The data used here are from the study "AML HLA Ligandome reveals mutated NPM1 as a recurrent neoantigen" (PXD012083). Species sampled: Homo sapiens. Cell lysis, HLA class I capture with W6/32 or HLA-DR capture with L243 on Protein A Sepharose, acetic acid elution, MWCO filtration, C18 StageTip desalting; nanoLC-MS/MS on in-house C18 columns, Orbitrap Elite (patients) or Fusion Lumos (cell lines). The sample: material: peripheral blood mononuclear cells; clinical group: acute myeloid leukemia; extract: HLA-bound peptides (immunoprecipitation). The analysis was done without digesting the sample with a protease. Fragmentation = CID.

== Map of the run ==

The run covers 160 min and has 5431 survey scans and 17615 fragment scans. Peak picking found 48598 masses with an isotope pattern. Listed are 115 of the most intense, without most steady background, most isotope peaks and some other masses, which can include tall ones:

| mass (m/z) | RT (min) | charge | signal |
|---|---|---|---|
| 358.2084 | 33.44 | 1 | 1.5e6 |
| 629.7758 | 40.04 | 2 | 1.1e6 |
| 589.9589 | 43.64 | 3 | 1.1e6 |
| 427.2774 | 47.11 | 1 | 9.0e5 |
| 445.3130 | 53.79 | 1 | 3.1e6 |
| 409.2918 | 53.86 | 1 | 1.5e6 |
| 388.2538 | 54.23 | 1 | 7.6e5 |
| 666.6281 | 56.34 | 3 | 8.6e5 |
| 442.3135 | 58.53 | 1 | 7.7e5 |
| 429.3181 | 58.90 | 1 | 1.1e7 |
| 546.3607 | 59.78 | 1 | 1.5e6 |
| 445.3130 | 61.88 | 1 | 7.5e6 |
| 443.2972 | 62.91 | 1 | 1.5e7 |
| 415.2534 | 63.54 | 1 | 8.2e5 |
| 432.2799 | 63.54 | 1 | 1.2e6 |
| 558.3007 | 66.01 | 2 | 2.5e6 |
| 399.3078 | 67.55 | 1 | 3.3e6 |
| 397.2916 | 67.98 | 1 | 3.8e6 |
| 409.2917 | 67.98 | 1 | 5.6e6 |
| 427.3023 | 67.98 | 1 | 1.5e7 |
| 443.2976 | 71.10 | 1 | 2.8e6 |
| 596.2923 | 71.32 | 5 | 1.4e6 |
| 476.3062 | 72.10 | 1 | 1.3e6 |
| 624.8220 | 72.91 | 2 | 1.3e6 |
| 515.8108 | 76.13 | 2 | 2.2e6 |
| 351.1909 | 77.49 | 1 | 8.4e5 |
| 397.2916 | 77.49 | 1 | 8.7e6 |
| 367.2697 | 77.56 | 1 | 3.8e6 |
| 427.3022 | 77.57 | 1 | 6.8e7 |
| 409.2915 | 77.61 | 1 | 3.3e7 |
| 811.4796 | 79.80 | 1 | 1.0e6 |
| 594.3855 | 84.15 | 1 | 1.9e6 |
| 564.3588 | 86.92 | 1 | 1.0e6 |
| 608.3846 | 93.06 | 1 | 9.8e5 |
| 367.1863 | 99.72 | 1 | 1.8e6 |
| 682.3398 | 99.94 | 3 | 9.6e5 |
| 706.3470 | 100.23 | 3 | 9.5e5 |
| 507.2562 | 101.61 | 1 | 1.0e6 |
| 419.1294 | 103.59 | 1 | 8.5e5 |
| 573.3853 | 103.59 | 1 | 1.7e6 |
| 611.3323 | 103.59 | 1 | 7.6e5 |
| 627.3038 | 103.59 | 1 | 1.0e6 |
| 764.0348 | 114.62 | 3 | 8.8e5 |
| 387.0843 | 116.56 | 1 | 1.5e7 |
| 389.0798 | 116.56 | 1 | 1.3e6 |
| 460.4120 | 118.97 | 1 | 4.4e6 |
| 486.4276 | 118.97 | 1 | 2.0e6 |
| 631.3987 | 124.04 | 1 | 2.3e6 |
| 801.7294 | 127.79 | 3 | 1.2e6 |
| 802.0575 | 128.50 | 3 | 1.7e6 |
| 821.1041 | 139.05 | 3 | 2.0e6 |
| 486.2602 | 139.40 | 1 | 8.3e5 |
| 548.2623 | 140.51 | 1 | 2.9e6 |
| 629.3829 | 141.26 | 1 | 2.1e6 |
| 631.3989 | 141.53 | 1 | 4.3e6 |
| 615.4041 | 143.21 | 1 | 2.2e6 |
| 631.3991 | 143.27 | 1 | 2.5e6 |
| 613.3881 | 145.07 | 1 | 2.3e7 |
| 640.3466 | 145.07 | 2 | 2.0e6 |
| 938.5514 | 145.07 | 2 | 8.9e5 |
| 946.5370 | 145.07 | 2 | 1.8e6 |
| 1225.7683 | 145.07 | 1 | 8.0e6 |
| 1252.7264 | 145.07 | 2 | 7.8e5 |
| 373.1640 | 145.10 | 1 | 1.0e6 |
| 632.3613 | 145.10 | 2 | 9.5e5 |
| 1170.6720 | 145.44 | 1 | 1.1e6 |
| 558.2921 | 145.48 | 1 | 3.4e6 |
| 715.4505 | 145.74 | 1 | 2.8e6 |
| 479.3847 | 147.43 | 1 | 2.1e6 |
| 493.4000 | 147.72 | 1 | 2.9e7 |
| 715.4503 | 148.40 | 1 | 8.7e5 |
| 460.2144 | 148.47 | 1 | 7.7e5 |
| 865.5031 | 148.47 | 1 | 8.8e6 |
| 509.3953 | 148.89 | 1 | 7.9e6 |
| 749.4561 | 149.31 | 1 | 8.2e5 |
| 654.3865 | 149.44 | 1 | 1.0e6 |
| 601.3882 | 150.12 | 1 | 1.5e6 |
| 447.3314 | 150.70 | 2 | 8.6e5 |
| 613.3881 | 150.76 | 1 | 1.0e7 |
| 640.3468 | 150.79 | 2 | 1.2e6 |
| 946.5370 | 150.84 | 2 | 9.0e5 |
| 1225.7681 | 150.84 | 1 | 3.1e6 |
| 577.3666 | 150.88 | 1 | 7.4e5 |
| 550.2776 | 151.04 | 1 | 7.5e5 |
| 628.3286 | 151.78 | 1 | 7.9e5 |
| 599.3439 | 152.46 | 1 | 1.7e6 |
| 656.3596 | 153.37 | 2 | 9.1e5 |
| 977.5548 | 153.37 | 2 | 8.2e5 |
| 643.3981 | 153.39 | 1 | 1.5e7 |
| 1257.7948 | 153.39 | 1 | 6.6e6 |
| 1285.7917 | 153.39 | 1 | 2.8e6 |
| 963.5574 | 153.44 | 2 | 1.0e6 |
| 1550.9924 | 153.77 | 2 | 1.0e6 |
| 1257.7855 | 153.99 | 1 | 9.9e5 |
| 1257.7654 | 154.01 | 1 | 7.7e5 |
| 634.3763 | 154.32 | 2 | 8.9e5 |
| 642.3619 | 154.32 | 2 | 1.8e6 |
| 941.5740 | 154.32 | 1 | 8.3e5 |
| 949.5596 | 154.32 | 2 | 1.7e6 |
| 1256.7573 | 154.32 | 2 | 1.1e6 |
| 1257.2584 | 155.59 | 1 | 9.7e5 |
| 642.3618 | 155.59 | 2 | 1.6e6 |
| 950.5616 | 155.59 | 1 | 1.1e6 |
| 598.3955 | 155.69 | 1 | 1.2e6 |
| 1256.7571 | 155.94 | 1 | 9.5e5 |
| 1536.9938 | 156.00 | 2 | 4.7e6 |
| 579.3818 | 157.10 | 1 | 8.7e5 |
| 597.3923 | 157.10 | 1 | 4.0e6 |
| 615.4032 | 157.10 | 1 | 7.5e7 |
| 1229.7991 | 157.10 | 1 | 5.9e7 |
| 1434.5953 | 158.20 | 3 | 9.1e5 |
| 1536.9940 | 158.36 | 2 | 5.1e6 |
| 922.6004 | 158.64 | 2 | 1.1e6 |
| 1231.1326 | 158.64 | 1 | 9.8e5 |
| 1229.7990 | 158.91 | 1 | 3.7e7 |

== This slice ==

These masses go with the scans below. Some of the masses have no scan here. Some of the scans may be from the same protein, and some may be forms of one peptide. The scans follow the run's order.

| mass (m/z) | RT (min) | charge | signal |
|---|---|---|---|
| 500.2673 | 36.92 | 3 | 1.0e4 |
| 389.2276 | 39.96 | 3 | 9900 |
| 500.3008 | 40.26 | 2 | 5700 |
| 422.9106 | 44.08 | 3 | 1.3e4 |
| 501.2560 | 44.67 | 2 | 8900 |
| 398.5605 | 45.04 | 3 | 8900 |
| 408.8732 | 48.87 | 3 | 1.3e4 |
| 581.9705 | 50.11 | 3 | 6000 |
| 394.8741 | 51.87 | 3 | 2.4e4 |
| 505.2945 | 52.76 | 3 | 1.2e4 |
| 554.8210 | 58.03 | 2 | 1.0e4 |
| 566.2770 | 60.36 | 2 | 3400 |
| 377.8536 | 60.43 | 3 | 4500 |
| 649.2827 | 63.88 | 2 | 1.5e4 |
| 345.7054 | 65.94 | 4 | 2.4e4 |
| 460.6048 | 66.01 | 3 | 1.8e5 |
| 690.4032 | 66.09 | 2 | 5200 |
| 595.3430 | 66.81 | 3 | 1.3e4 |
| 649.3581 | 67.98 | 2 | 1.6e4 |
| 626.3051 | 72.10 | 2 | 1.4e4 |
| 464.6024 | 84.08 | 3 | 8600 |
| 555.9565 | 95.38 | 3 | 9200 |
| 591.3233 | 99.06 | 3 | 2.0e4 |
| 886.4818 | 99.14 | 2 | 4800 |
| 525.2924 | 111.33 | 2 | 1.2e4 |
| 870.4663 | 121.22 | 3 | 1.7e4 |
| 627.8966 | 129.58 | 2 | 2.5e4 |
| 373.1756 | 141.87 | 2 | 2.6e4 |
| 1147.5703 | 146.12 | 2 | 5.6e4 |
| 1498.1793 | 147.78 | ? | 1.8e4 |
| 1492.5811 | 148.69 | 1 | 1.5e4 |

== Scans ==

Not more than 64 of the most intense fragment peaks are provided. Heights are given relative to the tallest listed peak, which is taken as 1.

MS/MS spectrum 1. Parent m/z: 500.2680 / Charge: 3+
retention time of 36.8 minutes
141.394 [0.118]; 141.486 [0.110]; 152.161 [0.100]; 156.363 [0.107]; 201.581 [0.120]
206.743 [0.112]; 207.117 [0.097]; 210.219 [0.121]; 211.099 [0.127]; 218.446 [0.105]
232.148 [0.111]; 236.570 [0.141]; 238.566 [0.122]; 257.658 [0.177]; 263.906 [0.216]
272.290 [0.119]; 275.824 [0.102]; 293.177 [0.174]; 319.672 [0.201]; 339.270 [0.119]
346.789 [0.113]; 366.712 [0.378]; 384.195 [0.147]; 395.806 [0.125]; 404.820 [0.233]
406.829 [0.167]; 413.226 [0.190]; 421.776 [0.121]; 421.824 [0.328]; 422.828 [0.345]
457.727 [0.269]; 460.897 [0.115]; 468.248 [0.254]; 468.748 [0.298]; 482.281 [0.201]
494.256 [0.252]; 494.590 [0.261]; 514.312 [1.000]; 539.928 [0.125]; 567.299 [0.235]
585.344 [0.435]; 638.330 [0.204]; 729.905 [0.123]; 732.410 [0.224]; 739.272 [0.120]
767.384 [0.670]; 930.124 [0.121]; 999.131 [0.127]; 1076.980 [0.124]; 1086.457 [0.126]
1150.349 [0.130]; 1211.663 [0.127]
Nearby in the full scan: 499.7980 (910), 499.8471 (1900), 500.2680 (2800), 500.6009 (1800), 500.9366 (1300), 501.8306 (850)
Labelled peaks:
514.312 y4
257.658 y4²⁺
585.344 y5
293.177 y5²⁺
732.410 y6
366.712 y6²⁺
413.226 b4
207.117 b4²⁺
567.299 b6
638.330 b7
319.672 b7²⁺
767.384 b8
384.195 b8²⁺
457.727 b9²⁺
494.256 parent-H2O³⁺
494.590 parent-NH3³⁺
Top candidate: NRAAPGAEFAPNKR
Conf.: 90%

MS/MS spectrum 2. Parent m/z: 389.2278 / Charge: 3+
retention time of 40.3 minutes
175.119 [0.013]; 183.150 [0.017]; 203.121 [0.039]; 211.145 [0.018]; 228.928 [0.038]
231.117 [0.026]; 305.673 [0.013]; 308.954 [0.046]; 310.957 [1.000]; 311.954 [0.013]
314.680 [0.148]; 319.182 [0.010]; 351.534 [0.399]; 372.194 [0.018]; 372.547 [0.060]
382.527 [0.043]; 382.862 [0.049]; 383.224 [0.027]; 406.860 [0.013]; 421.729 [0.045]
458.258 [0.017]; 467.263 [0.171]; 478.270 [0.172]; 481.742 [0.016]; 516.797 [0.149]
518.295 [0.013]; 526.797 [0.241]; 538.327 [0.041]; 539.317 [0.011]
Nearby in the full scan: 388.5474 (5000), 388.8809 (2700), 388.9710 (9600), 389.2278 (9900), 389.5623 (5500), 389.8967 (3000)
Labelled peaks:
175.119 y1
314.680 y5²⁺
372.194 y6²⁺
421.729 y7²⁺
478.270 y8²⁺
319.182 y8³⁺
526.797 y9²⁺
351.534 y9³⁺
211.145 b2
538.327 b5
305.673 y5-H2O²⁺
183.150 a2
383.224 parent-H2O³⁺
Top candidate: LPLVDTHSKR
Conf.: 99%

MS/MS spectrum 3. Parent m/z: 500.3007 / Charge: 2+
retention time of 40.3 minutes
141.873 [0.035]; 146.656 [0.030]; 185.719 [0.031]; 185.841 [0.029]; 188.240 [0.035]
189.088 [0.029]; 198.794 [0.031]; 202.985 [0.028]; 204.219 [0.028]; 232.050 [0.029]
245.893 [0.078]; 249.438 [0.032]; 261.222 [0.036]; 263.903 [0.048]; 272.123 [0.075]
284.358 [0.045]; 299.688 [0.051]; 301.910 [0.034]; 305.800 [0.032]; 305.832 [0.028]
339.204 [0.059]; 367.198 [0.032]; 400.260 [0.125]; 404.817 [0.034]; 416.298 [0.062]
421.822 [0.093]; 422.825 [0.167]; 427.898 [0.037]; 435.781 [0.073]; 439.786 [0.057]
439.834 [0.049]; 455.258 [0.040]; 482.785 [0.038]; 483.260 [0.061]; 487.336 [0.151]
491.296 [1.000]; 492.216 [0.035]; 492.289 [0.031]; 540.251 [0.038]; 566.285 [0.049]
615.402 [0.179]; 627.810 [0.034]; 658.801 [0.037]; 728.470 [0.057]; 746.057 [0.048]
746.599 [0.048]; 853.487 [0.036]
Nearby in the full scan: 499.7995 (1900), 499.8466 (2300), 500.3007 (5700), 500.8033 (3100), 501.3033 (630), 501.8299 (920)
Labelled peaks:
416.298 y3
487.336 y4
615.402 y5
728.470 y6
400.260 y7²⁺
435.781 y8²⁺
272.123 b3
853.487 b8
299.688 y5-NH3²⁺
367.198 b4-H2O
566.285 b6-H2O
491.296 parent-H2O²⁺
Top candidate: EAALQAIRK
Conf.: 99%

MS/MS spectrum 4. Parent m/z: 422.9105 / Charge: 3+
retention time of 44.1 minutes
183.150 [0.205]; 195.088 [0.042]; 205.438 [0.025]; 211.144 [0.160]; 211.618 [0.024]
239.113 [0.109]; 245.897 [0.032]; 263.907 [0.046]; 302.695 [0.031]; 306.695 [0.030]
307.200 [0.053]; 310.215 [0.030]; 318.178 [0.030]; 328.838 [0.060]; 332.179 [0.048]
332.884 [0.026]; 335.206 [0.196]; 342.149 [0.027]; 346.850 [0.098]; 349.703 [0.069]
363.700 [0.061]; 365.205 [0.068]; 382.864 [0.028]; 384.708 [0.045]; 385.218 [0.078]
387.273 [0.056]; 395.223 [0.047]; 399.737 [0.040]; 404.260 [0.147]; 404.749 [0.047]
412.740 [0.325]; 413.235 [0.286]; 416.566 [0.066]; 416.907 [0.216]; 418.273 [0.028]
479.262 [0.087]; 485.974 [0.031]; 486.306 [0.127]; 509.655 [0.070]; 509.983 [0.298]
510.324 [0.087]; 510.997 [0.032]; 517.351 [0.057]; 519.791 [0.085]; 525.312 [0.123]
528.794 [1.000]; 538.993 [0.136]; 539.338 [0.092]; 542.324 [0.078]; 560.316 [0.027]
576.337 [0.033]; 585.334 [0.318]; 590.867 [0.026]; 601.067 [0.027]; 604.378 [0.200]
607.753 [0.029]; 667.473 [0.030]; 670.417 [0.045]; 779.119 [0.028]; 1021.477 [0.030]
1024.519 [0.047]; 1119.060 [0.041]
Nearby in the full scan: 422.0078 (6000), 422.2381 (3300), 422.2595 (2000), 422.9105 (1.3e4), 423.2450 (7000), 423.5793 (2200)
Labelled peaks:
517.351 y4
604.378 y5
302.695 y5²⁺
479.262 y8²⁺
528.794 y9²⁺
585.334 y10²⁺
211.144 b2
310.215 b3
332.179 b6²⁺
412.740 y7-H2O²⁺
413.235 y7-NH3²⁺
519.791 y9-H2O²⁺
576.337 y10-H2O²⁺
183.150 a2
416.907 parent-H2O³⁺
239.113 internal TH
Top candidate: PLVDTHSKRTL
Conf.: 99%

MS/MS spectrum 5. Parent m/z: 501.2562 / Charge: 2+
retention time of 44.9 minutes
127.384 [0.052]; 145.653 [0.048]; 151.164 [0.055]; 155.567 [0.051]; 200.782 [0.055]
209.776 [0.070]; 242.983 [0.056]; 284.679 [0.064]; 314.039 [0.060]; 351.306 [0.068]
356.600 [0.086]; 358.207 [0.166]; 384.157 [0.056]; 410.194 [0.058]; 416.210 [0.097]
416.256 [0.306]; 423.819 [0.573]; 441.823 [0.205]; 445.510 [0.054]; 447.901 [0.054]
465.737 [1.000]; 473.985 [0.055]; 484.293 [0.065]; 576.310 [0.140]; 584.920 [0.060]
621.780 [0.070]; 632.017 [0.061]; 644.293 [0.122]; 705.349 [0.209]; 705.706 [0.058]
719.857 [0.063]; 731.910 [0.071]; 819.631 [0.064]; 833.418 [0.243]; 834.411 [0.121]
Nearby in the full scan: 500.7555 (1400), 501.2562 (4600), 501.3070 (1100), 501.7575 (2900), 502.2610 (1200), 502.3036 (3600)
Labelled peaks:
358.207 y3
576.310 y5
705.349 y6
833.418 y8
465.737 y9²⁺
644.293 b7
Top candidate: APGAEFAPNK
Conf.: 99%

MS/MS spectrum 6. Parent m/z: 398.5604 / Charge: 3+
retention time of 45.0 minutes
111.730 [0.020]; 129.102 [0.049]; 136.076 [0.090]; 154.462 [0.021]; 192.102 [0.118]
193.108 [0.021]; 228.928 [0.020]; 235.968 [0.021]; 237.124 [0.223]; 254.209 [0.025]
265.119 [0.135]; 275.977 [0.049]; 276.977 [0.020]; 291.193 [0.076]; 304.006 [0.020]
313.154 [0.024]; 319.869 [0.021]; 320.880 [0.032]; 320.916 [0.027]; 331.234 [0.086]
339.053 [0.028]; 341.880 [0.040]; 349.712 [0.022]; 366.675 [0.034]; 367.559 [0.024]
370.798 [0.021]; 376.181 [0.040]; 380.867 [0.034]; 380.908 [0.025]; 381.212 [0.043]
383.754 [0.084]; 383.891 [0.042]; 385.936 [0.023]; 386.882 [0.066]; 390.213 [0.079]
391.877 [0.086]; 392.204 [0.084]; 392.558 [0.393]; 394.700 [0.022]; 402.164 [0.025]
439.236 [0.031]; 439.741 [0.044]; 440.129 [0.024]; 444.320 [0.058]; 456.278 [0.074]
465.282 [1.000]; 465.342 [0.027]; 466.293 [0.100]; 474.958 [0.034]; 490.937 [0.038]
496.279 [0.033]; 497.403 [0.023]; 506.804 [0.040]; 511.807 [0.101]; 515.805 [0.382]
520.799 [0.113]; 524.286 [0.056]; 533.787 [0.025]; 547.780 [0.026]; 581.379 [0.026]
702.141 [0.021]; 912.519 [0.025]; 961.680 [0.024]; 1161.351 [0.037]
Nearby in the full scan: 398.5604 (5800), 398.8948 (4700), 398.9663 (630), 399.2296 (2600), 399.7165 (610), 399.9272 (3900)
Labelled peaks:
331.234 y3
444.320 y4
581.379 y5
291.193 y5²⁺
383.754 y7²⁺
465.282 y8²⁺
515.805 y9²⁺
265.119 b2
524.286 b9²⁺
129.102 y1-H2O
506.804 y9-H2O²⁺
366.675 b6-H2O²⁺
237.124 a2
392.558 parent-H2O³⁺
136.076 Y immonium
Top candidate: YTYGKHILAK
Conf.: 99%

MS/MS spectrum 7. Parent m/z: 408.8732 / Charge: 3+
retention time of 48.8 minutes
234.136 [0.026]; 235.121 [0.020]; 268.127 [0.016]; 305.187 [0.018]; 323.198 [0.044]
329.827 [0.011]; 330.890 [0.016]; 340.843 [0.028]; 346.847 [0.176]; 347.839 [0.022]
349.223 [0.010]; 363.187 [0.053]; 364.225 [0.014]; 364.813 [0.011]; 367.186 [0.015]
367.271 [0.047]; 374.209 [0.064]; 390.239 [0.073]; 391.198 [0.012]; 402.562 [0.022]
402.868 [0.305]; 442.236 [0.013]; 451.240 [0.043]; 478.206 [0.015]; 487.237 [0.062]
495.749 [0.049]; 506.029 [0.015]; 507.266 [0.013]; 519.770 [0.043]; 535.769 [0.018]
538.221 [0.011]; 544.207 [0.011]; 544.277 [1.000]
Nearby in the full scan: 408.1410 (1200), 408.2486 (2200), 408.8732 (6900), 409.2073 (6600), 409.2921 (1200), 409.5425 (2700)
Labelled peaks:
374.209 y5²⁺
495.749 y7²⁺
544.277 y8²⁺
363.187 y8³⁺
235.121 b2
478.206 b4
487.237 y7-NH3²⁺
535.769 y8-NH3²⁺
402.868 parent-H2O³⁺
Top candidate: HPNEMVRRW
Conf.: 90%

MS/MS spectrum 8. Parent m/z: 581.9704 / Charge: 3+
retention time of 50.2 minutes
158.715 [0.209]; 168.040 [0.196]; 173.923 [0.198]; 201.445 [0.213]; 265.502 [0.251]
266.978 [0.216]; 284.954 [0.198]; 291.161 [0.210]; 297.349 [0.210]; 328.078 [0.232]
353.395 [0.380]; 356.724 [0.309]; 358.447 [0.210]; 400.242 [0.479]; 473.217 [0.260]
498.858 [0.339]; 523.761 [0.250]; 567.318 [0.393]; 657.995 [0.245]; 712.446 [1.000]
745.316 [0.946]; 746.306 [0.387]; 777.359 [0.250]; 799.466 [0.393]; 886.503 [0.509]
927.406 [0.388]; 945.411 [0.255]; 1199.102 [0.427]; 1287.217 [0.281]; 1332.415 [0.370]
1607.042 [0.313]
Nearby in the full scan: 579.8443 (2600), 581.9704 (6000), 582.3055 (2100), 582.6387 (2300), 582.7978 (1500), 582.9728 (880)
Labelled peaks:
712.446 y6
356.724 y6²⁺
799.466 y7
400.242 y7²⁺
886.503 y8
745.316 b6
945.411 b8
473.217 b8²⁺
927.406 b8-H2O
Top candidate: RSQEDEISSPVNKVR
Conf.: 90%

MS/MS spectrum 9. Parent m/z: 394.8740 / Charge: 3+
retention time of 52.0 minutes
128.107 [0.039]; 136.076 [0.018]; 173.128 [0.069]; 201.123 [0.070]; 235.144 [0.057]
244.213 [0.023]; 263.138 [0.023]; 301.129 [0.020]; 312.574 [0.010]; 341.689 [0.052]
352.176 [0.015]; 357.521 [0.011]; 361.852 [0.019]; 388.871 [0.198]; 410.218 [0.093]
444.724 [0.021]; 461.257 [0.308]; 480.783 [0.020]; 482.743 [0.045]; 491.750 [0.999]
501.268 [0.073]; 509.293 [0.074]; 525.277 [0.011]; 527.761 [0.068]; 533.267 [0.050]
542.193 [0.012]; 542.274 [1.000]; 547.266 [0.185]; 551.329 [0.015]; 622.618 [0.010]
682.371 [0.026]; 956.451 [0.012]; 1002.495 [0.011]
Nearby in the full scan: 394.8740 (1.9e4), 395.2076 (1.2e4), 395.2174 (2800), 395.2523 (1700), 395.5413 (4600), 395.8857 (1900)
Labelled peaks:
509.293 y4
201.123 b2
173.128 a2
388.871 parent-H2O³⁺
136.076 Y immonium
Top candidate: LSYFYIITY
Conf.: 50%

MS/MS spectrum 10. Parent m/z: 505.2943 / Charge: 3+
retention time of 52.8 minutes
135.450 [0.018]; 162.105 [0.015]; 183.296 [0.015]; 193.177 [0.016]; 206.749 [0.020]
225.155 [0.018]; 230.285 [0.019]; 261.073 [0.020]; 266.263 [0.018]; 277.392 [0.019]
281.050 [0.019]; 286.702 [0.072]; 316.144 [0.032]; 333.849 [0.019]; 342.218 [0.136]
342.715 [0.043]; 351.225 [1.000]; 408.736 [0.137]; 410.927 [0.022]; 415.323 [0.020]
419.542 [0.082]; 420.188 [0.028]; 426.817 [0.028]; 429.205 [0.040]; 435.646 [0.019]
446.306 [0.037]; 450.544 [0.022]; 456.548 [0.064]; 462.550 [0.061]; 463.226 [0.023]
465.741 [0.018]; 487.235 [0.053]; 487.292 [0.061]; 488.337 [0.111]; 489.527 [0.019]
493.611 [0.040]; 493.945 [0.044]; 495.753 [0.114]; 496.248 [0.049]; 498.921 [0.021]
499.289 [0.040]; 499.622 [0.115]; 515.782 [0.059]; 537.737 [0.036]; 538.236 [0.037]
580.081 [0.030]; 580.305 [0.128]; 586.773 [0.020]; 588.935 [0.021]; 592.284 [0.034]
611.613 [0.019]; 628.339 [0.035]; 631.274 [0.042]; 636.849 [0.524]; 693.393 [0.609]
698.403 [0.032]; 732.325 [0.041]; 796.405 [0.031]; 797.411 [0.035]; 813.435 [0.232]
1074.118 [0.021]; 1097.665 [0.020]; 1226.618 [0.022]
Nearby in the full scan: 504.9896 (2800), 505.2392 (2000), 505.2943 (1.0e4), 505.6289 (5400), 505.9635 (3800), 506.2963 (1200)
Labelled peaks:
286.702 y4²⁺
351.225 y5²⁺
408.736 y6²⁺
515.782 y8²⁺
580.305 y9²⁺
636.849 y10²⁺
693.393 y11²⁺
698.403 b6
813.435 b7
342.218 y5-H2O²⁺
342.715 y5-NH3²⁺
628.339 y10-NH3²⁺
796.405 b7-NH3
463.226 b8-NH3²⁺
499.289 parent-H2O³⁺
499.622 parent-NH3³⁺
Top candidate: KLIEVDDERKLR
Conf.: 99%

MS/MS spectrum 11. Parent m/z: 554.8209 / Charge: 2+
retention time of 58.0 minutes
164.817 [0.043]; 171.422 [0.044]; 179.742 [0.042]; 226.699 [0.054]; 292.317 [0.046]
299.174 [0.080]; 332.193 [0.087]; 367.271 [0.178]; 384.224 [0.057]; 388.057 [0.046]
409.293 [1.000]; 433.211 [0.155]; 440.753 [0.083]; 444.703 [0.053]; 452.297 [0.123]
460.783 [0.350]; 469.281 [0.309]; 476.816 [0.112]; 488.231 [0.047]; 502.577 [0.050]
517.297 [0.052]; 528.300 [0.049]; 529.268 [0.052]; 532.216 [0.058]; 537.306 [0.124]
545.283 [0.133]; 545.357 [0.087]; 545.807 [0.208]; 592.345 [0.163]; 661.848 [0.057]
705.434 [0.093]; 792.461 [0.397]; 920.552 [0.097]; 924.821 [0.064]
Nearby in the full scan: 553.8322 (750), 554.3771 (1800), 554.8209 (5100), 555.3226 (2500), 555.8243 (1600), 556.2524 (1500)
Labelled peaks:
332.193 y3
592.345 y5
705.434 y6
792.461 y7
920.552 y8
460.783 y8²⁺
517.297 b5
299.174 b3-H2O
545.807 parent-H2O²⁺
Top candidate: STKSLFLGQK
Conf.: 98%

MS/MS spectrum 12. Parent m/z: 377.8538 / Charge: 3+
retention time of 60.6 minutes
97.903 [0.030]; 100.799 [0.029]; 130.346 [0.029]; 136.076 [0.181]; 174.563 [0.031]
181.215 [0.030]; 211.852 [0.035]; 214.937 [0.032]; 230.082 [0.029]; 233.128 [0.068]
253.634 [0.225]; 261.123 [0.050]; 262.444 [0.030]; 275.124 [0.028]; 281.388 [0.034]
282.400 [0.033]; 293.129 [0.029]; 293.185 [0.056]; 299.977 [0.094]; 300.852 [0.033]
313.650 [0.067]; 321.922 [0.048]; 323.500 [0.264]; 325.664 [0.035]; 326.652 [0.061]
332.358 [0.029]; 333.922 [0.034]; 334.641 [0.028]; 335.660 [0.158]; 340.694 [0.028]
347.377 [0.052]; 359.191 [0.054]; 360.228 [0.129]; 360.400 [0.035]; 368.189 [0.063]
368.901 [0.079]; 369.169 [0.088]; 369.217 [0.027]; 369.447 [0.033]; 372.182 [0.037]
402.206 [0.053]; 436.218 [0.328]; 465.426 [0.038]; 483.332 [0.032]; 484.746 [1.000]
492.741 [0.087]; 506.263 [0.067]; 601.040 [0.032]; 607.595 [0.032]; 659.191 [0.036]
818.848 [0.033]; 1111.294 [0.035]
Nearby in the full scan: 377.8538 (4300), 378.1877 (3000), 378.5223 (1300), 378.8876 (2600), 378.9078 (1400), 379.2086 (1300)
Labelled peaks:
506.263 y4
253.634 y4²⁺
436.218 y7²⁺
484.746 y8²⁺
323.500 y8³⁺
261.123 b2
313.650 b5²⁺
233.128 a2
136.076 Y immonium
Top candidate: YPVEHPDKF
Conf.: 90%

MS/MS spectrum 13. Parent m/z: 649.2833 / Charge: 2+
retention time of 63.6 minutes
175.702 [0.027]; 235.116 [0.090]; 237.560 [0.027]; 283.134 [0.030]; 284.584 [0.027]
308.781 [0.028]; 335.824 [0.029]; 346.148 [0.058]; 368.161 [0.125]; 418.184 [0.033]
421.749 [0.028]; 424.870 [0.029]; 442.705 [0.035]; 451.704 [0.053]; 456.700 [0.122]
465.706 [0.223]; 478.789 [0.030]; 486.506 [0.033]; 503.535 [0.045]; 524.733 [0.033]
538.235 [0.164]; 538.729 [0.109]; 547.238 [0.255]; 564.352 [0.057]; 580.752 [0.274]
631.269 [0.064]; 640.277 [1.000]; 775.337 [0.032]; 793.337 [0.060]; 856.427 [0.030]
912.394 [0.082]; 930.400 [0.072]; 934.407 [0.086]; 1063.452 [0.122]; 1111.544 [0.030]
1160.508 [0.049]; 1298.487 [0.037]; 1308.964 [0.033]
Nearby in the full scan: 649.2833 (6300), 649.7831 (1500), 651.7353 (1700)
Labelled peaks:
368.161 y2
934.407 y8
1063.452 y9
1160.508 y10
580.752 y10²⁺
235.116 b2
793.337 b8
930.400 b9
465.706 b9²⁺
547.238 b10²⁺
346.148 b3-H2O
775.337 b8-H2O
912.394 b9-H2O
456.700 b9-H2O²⁺
538.235 b10-H2O²⁺
640.277 parent-H2O²⁺
Top candidate: HPESPSTGHYW
Conf.: 99%

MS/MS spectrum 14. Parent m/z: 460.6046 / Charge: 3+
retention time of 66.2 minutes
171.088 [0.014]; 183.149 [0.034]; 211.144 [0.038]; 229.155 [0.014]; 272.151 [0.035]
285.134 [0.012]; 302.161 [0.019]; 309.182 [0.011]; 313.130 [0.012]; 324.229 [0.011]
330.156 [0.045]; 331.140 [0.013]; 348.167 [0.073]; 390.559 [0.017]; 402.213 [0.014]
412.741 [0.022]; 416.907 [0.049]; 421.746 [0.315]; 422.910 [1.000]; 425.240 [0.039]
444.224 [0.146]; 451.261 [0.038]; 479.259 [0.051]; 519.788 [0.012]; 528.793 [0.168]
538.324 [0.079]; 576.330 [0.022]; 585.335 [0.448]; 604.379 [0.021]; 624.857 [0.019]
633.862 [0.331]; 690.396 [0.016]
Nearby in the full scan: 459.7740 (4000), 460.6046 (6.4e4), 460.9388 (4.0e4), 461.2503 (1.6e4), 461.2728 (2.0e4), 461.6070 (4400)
Compared with scan 4, this peptide measures about 113.08 Da heavier. Shared peaks include that scan's y5, y8²⁺, y9²⁺ and y10²⁺. Shifted by that mass: that scan's b2 to 324.229 (b3 here).
Labelled peaks:
604.379 y5
421.746 y7²⁺
479.259 y8²⁺
528.793 y9²⁺
585.335 y10²⁺
390.559 y10³⁺
633.862 y11²⁺
422.910 y11³⁺
211.144 b2
324.229 b3
538.324 b5
624.857 b11²⁺
412.741 y7-H2O²⁺
519.788 y9-H2O²⁺
576.330 y10-H2O²⁺
183.149 a2
425.240 internal PLVD
Top candidate: LPLVDTHSKRTL
Conf.: 99%

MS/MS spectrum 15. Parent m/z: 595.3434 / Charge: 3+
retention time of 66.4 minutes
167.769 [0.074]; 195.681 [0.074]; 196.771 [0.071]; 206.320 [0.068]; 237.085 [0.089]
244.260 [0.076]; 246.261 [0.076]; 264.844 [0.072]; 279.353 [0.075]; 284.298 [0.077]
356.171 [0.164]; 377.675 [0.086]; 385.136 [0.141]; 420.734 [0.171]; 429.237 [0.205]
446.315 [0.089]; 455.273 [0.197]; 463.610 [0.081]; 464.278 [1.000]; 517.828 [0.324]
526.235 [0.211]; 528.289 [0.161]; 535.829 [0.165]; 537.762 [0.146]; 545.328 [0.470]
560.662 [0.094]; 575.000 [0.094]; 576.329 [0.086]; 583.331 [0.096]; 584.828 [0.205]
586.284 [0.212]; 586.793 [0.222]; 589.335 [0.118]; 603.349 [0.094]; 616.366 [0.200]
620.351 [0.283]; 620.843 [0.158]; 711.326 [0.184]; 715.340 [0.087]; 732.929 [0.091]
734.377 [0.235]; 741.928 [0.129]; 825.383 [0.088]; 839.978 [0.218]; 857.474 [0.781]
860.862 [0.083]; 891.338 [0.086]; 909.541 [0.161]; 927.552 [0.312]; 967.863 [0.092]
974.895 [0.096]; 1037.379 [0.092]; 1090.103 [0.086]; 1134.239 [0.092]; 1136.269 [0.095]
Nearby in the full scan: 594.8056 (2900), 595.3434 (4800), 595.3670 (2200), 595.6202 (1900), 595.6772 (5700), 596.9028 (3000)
Labelled peaks:
545.328 y5
616.366 y6
927.552 y9
464.278 y9²⁺
857.474 b8
429.237 b8²⁺
528.289 b10²⁺
584.828 b11²⁺
620.351 b12²⁺
732.929 b14²⁺
909.541 y9-H2O
455.273 y9-H2O²⁺
589.335 parent-H2O³⁺
Top candidate: SSKPKETVPTLAPKTLS
Conf.: 90%

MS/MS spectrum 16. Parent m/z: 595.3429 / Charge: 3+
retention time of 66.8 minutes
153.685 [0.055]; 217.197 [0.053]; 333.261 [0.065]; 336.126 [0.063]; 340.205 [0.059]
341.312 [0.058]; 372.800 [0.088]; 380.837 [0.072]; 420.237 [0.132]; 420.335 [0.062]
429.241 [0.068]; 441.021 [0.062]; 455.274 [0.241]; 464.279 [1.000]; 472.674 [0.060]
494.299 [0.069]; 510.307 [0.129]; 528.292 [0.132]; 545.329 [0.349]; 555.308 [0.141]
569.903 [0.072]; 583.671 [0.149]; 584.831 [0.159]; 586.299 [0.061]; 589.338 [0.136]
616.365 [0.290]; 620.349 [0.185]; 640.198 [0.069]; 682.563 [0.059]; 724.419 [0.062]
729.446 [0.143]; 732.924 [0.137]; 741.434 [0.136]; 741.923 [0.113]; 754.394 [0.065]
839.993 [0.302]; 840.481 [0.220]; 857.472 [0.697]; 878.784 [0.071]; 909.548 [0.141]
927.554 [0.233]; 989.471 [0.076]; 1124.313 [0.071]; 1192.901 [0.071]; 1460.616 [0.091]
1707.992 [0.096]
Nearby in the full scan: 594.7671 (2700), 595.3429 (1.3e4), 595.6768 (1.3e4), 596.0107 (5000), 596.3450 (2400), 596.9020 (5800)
The same precursor as scan 15 and at about the same time. Recurring here: scan 15's b10²⁺, b11²⁺, b12²⁺, b14²⁺, y5, y6, y9 and y9²⁺.
Labelled peaks:
545.329 y5
616.365 y6
729.446 y7
927.554 y9
464.279 y9²⁺
741.434 y14²⁺
857.472 b8
429.241 b8²⁺
528.292 b10²⁺
584.831 b11²⁺
620.349 b12²⁺
732.924 b14²⁺
839.993 b16²⁺
909.548 y9-H2O
455.274 y9-H2O²⁺
840.481 y16-NH3²⁺
510.307 b5-H2O
420.237 b8-H2O²⁺
724.419 b14-NH3²⁺
589.338 parent-H2O³⁺
Top candidate: SSKPKETVPTLAPKTLS
Conf.: 90%

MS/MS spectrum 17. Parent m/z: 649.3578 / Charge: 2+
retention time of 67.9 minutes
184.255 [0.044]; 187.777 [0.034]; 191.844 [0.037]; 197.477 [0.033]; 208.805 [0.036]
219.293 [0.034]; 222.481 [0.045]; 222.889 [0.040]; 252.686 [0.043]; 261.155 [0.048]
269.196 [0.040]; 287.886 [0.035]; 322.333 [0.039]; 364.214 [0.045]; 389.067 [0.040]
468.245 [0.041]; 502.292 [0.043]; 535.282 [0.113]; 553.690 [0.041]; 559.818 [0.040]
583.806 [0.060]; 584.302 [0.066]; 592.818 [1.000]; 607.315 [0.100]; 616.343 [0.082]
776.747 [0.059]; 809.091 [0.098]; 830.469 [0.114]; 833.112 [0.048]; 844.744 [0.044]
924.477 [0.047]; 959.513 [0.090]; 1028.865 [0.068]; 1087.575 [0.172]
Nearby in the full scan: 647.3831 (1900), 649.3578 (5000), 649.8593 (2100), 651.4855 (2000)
Labelled peaks:
261.155 y2
502.292 y4
616.343 y5
830.469 y7
959.513 y8
1087.575 y9
592.818 y10²⁺
468.245 b4
924.477 b8
535.282 y9-H2O²⁺
583.806 y10-H2O²⁺
584.302 y10-NH3²⁺
Top candidate: IPQETLNQINK
Conf.: 99%

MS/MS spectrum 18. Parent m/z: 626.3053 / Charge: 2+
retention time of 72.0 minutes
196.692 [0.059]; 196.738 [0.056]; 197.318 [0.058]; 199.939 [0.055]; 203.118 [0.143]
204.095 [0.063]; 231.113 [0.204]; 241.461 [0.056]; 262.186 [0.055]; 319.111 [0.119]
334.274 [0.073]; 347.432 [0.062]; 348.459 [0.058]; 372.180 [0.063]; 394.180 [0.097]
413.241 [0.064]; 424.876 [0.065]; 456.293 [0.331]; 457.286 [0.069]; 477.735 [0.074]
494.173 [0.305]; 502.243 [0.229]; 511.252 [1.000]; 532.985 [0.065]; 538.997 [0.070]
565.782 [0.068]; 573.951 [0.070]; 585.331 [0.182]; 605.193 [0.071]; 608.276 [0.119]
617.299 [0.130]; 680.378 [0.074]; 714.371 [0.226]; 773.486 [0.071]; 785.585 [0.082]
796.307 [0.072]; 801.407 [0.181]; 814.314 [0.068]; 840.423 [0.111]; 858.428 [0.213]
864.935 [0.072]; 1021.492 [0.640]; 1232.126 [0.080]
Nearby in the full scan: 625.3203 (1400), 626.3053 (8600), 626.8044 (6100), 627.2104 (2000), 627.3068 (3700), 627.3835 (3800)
Labelled peaks:
456.293 y4
585.331 y5
714.371 y6
801.407 y7
858.428 y8
1021.492 y9
511.252 y9²⁺
231.113 b2
394.180 b3
796.307 b7
840.423 y8-H2O
502.243 y9-H2O²⁺
203.118 a2
617.299 parent-H2O²⁺
Top candidate: MVYGSEEPLAR
Conf.: 99%

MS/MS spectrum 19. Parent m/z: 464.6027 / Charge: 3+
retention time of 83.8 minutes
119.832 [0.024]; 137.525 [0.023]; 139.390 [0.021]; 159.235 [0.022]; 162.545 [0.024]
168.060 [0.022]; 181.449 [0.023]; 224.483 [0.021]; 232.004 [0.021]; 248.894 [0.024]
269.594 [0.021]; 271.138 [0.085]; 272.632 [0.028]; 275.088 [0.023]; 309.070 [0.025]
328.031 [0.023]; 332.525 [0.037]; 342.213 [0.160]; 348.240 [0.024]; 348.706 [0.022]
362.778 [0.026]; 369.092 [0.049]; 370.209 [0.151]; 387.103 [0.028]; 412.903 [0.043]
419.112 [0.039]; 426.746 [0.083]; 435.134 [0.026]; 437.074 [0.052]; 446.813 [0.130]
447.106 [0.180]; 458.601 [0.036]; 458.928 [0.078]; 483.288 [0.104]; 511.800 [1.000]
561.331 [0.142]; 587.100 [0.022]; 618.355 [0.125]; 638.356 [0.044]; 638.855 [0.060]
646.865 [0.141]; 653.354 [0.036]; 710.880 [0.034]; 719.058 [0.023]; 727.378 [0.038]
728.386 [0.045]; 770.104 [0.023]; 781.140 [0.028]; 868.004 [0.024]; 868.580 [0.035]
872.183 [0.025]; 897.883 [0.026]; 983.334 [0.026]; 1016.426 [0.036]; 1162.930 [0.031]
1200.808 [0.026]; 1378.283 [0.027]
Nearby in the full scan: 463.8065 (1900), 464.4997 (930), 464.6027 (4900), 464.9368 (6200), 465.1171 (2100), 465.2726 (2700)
Labelled peaks:
426.746 y7²⁺
483.288 y8²⁺
511.800 y9²⁺
561.331 y10²⁺
618.355 y11²⁺
646.865 y12²⁺
271.138 b3
370.209 b4
348.706 b7²⁺
638.356 y12-NH3²⁺
342.213 a4
458.601 parent-H2O³⁺
458.928 parent-NH3³⁺
638.855 y12-NH3²⁺ iso1
Top candidate: VGNVGLRPPMVPR
Conf.: 99%

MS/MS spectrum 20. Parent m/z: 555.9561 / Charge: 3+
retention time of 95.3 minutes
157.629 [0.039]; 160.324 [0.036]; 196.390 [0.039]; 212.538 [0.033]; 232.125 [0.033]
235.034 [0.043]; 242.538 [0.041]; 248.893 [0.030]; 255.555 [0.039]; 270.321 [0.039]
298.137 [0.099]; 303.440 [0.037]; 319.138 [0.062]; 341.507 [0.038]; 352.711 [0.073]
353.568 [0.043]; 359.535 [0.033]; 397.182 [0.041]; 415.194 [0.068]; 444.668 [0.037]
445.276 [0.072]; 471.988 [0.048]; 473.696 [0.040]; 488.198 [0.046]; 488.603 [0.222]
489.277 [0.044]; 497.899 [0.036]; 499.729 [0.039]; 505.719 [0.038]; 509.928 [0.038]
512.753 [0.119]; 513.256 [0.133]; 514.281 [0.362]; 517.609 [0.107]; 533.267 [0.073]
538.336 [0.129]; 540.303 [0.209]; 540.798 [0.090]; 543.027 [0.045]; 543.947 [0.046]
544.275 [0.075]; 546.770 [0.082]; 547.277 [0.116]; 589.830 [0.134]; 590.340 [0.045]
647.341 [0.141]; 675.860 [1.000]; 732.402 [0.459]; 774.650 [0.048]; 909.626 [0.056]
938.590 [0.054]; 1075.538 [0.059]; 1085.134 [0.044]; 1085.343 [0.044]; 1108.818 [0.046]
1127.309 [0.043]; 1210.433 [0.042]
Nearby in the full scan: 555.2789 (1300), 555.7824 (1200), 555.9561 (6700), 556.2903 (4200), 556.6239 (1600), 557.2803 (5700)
Labelled peaks:
352.711 y6²⁺
540.303 y9²⁺
589.830 y10²⁺
675.860 y12²⁺
732.402 y13²⁺
488.603 y13³⁺
488.198 b5
298.137 b3-H2O
Top candidate: DSLGDVFLDSGRKTR
Conf.: 90%

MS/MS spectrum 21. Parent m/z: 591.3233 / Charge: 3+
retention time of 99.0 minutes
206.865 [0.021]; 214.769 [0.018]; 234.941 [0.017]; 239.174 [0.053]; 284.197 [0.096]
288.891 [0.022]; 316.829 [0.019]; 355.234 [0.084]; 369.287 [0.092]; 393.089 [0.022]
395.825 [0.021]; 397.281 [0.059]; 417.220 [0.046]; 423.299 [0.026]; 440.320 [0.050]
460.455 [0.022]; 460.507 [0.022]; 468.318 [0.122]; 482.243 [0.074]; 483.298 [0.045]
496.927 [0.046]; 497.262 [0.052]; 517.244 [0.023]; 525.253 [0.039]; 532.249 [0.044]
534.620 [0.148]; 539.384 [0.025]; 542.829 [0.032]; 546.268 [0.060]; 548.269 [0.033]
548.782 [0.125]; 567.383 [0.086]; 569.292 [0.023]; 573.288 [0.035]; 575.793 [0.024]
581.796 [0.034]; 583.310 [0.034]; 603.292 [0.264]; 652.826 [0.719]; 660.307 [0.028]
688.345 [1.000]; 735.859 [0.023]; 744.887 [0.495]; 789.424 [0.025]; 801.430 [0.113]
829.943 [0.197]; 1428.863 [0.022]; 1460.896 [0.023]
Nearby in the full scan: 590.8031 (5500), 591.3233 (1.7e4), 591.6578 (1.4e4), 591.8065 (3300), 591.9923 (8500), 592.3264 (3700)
Labelled peaks:
417.220 y4
532.249 y5
660.307 y6
482.243 y8²⁺
546.268 y9²⁺
603.292 y10²⁺
652.826 y11²⁺
688.345 y12²⁺
744.887 y13²⁺
496.927 y13³⁺
801.430 y14²⁺
534.620 y14³⁺
829.943 y15²⁺
284.197 b3
397.281 b4
468.318 b5
567.383 b6
483.298 b9²⁺
369.287 a4
440.320 a5
355.234 internal GLLA
497.262 y13³⁺ iso1
Top candidate: LGLLAVNQRFQDNGRA
Conf.: 99%

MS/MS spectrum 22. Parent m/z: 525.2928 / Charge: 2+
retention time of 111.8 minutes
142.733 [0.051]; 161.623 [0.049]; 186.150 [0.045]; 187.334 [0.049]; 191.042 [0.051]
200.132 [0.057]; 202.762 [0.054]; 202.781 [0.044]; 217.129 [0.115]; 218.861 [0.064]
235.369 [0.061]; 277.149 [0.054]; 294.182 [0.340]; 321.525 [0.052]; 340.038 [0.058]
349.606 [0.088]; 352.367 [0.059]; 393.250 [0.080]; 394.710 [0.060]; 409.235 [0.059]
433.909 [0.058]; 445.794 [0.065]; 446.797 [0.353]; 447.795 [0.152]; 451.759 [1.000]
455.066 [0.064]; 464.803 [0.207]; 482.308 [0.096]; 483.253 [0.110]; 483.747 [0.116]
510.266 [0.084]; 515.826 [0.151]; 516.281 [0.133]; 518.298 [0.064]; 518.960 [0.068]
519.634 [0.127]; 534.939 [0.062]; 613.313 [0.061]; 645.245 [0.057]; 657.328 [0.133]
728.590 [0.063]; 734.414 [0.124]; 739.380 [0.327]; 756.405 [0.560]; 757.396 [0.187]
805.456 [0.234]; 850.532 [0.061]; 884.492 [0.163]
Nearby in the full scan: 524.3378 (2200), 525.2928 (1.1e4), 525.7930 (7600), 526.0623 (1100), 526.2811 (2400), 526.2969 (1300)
Labelled peaks:
294.182 y2
393.250 y3
734.414 y6
805.456 y7
451.759 y8²⁺
756.405 b7
884.492 b8
739.380 b7-NH3
516.281 parent-H2O²⁺
510.266 internal PANNI
Top candidate: FPANNIVKF
Conf.: 99%

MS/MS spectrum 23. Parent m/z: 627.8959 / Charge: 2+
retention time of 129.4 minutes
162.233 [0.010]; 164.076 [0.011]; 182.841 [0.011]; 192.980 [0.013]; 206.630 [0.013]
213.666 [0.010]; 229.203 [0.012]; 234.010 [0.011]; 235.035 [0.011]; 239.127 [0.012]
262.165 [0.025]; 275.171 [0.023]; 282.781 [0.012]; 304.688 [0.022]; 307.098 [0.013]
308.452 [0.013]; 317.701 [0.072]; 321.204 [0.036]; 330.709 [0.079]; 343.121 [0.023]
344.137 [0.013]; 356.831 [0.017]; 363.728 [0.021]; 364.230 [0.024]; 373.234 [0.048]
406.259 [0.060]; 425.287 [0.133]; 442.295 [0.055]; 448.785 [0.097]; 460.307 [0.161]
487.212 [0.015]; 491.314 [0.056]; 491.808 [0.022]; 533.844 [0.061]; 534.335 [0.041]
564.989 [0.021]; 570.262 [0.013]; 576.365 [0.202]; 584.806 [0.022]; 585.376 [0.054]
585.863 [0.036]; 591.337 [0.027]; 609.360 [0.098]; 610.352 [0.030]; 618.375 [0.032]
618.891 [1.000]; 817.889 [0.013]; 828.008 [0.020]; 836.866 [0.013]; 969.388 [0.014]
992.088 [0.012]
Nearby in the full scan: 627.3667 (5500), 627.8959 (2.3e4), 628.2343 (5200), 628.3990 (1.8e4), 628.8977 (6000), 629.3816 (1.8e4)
Labelled peaks: no assignments
Top candidate: unidentified

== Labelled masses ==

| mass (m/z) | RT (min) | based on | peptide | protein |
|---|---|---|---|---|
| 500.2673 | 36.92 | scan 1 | NRAAPGAEFAPNKR | NONO |
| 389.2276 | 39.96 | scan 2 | LPLVDTHSKR | VIM |
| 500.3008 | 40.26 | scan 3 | EAALQAIRK | VCP |
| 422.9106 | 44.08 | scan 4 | PLVDTHSKRTL | VIM |
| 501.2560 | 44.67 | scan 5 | APGAEFAPNK | NONO |
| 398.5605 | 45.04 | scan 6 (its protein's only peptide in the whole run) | YTYGKHILAK | PUM1 (or a close relative) (rests on one peptide) |
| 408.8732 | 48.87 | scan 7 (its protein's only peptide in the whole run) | HPNEMVRRW | SETX (rests on one peptide) |
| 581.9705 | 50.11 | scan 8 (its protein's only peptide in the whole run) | RSQEDEISSPVNKVR | RIF1 (rests on one peptide) |
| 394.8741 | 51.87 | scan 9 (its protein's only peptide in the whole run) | LSYFYIITY (uncertain) | OR12D2, if the peptide is right (rests on one peptide) |
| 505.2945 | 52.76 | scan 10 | KLIEVDDERKLR | RPS6 |
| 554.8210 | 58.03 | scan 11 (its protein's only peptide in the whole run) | STKSLFLGQK | MACROH2A1 (rests on one peptide) |
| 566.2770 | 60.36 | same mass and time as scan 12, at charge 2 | YPVEHPDKF | VCP |
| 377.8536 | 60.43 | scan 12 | YPVEHPDKF | VCP |
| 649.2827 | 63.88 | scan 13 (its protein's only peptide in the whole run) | HPESPSTGHYW | MGA (rests on one peptide) |
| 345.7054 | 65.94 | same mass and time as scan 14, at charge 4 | LPLVDTHSKRTL | VIM |
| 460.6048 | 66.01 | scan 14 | LPLVDTHSKRTL | VIM |
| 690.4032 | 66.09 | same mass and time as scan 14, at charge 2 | LPLVDTHSKRTL | VIM |
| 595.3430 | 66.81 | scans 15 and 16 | SSKPKETVPTLAPKTLS | PCNP |
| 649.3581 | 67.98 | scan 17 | IPQETLNQINK | SSR1 |
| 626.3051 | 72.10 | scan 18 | MVYGSEEPLAR | MPO |
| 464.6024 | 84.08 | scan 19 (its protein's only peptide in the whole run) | VGNVGLRPPMVPR | LPCAT2 (rests on one peptide) |
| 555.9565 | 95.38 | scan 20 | DSLGDVFLDSGRKTR | NUMA1 |
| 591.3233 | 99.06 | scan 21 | LGLLAVNQRFQDNGRA | MPO |
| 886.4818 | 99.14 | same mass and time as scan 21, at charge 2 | LGLLAVNQRFQDNGRA | MPO |
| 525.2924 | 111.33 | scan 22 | FPANNIVKF | SSR1 |
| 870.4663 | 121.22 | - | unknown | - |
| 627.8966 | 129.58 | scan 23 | unknown | - |
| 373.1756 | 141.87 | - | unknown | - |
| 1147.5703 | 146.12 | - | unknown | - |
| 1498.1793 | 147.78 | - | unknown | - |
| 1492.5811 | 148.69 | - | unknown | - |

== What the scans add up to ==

- Scans 1 and 5: 2 peptides of Non-POU domain-containing octamer-binding protein (NONO, Q15233). These scans cover residues 455-468 of its 471 residues.
- Scans 2, 4 and 14: 3 peptides of Vimentin (VIM, P08670). These scans cover residues 431-442 of its 466 residues.
- Scans 3 and 12: 2 peptides of Transitional endoplasmic reticulum ATPase (VCP, P55072). These scans cover residues 417-425 and 495-503 of its 806 residues.
- Scans 17 and 22: 2 peptides of Translocon-associated protein subunit alpha (SSR1, P43307). These scans cover residues 95-103 and 256-266 of its 286 residues.
- Scans 18 and 21: 2 peptides of Myeloperoxidase (MPO, P05164). These scans cover residues 341-351 and 360-375 of its 745 residues.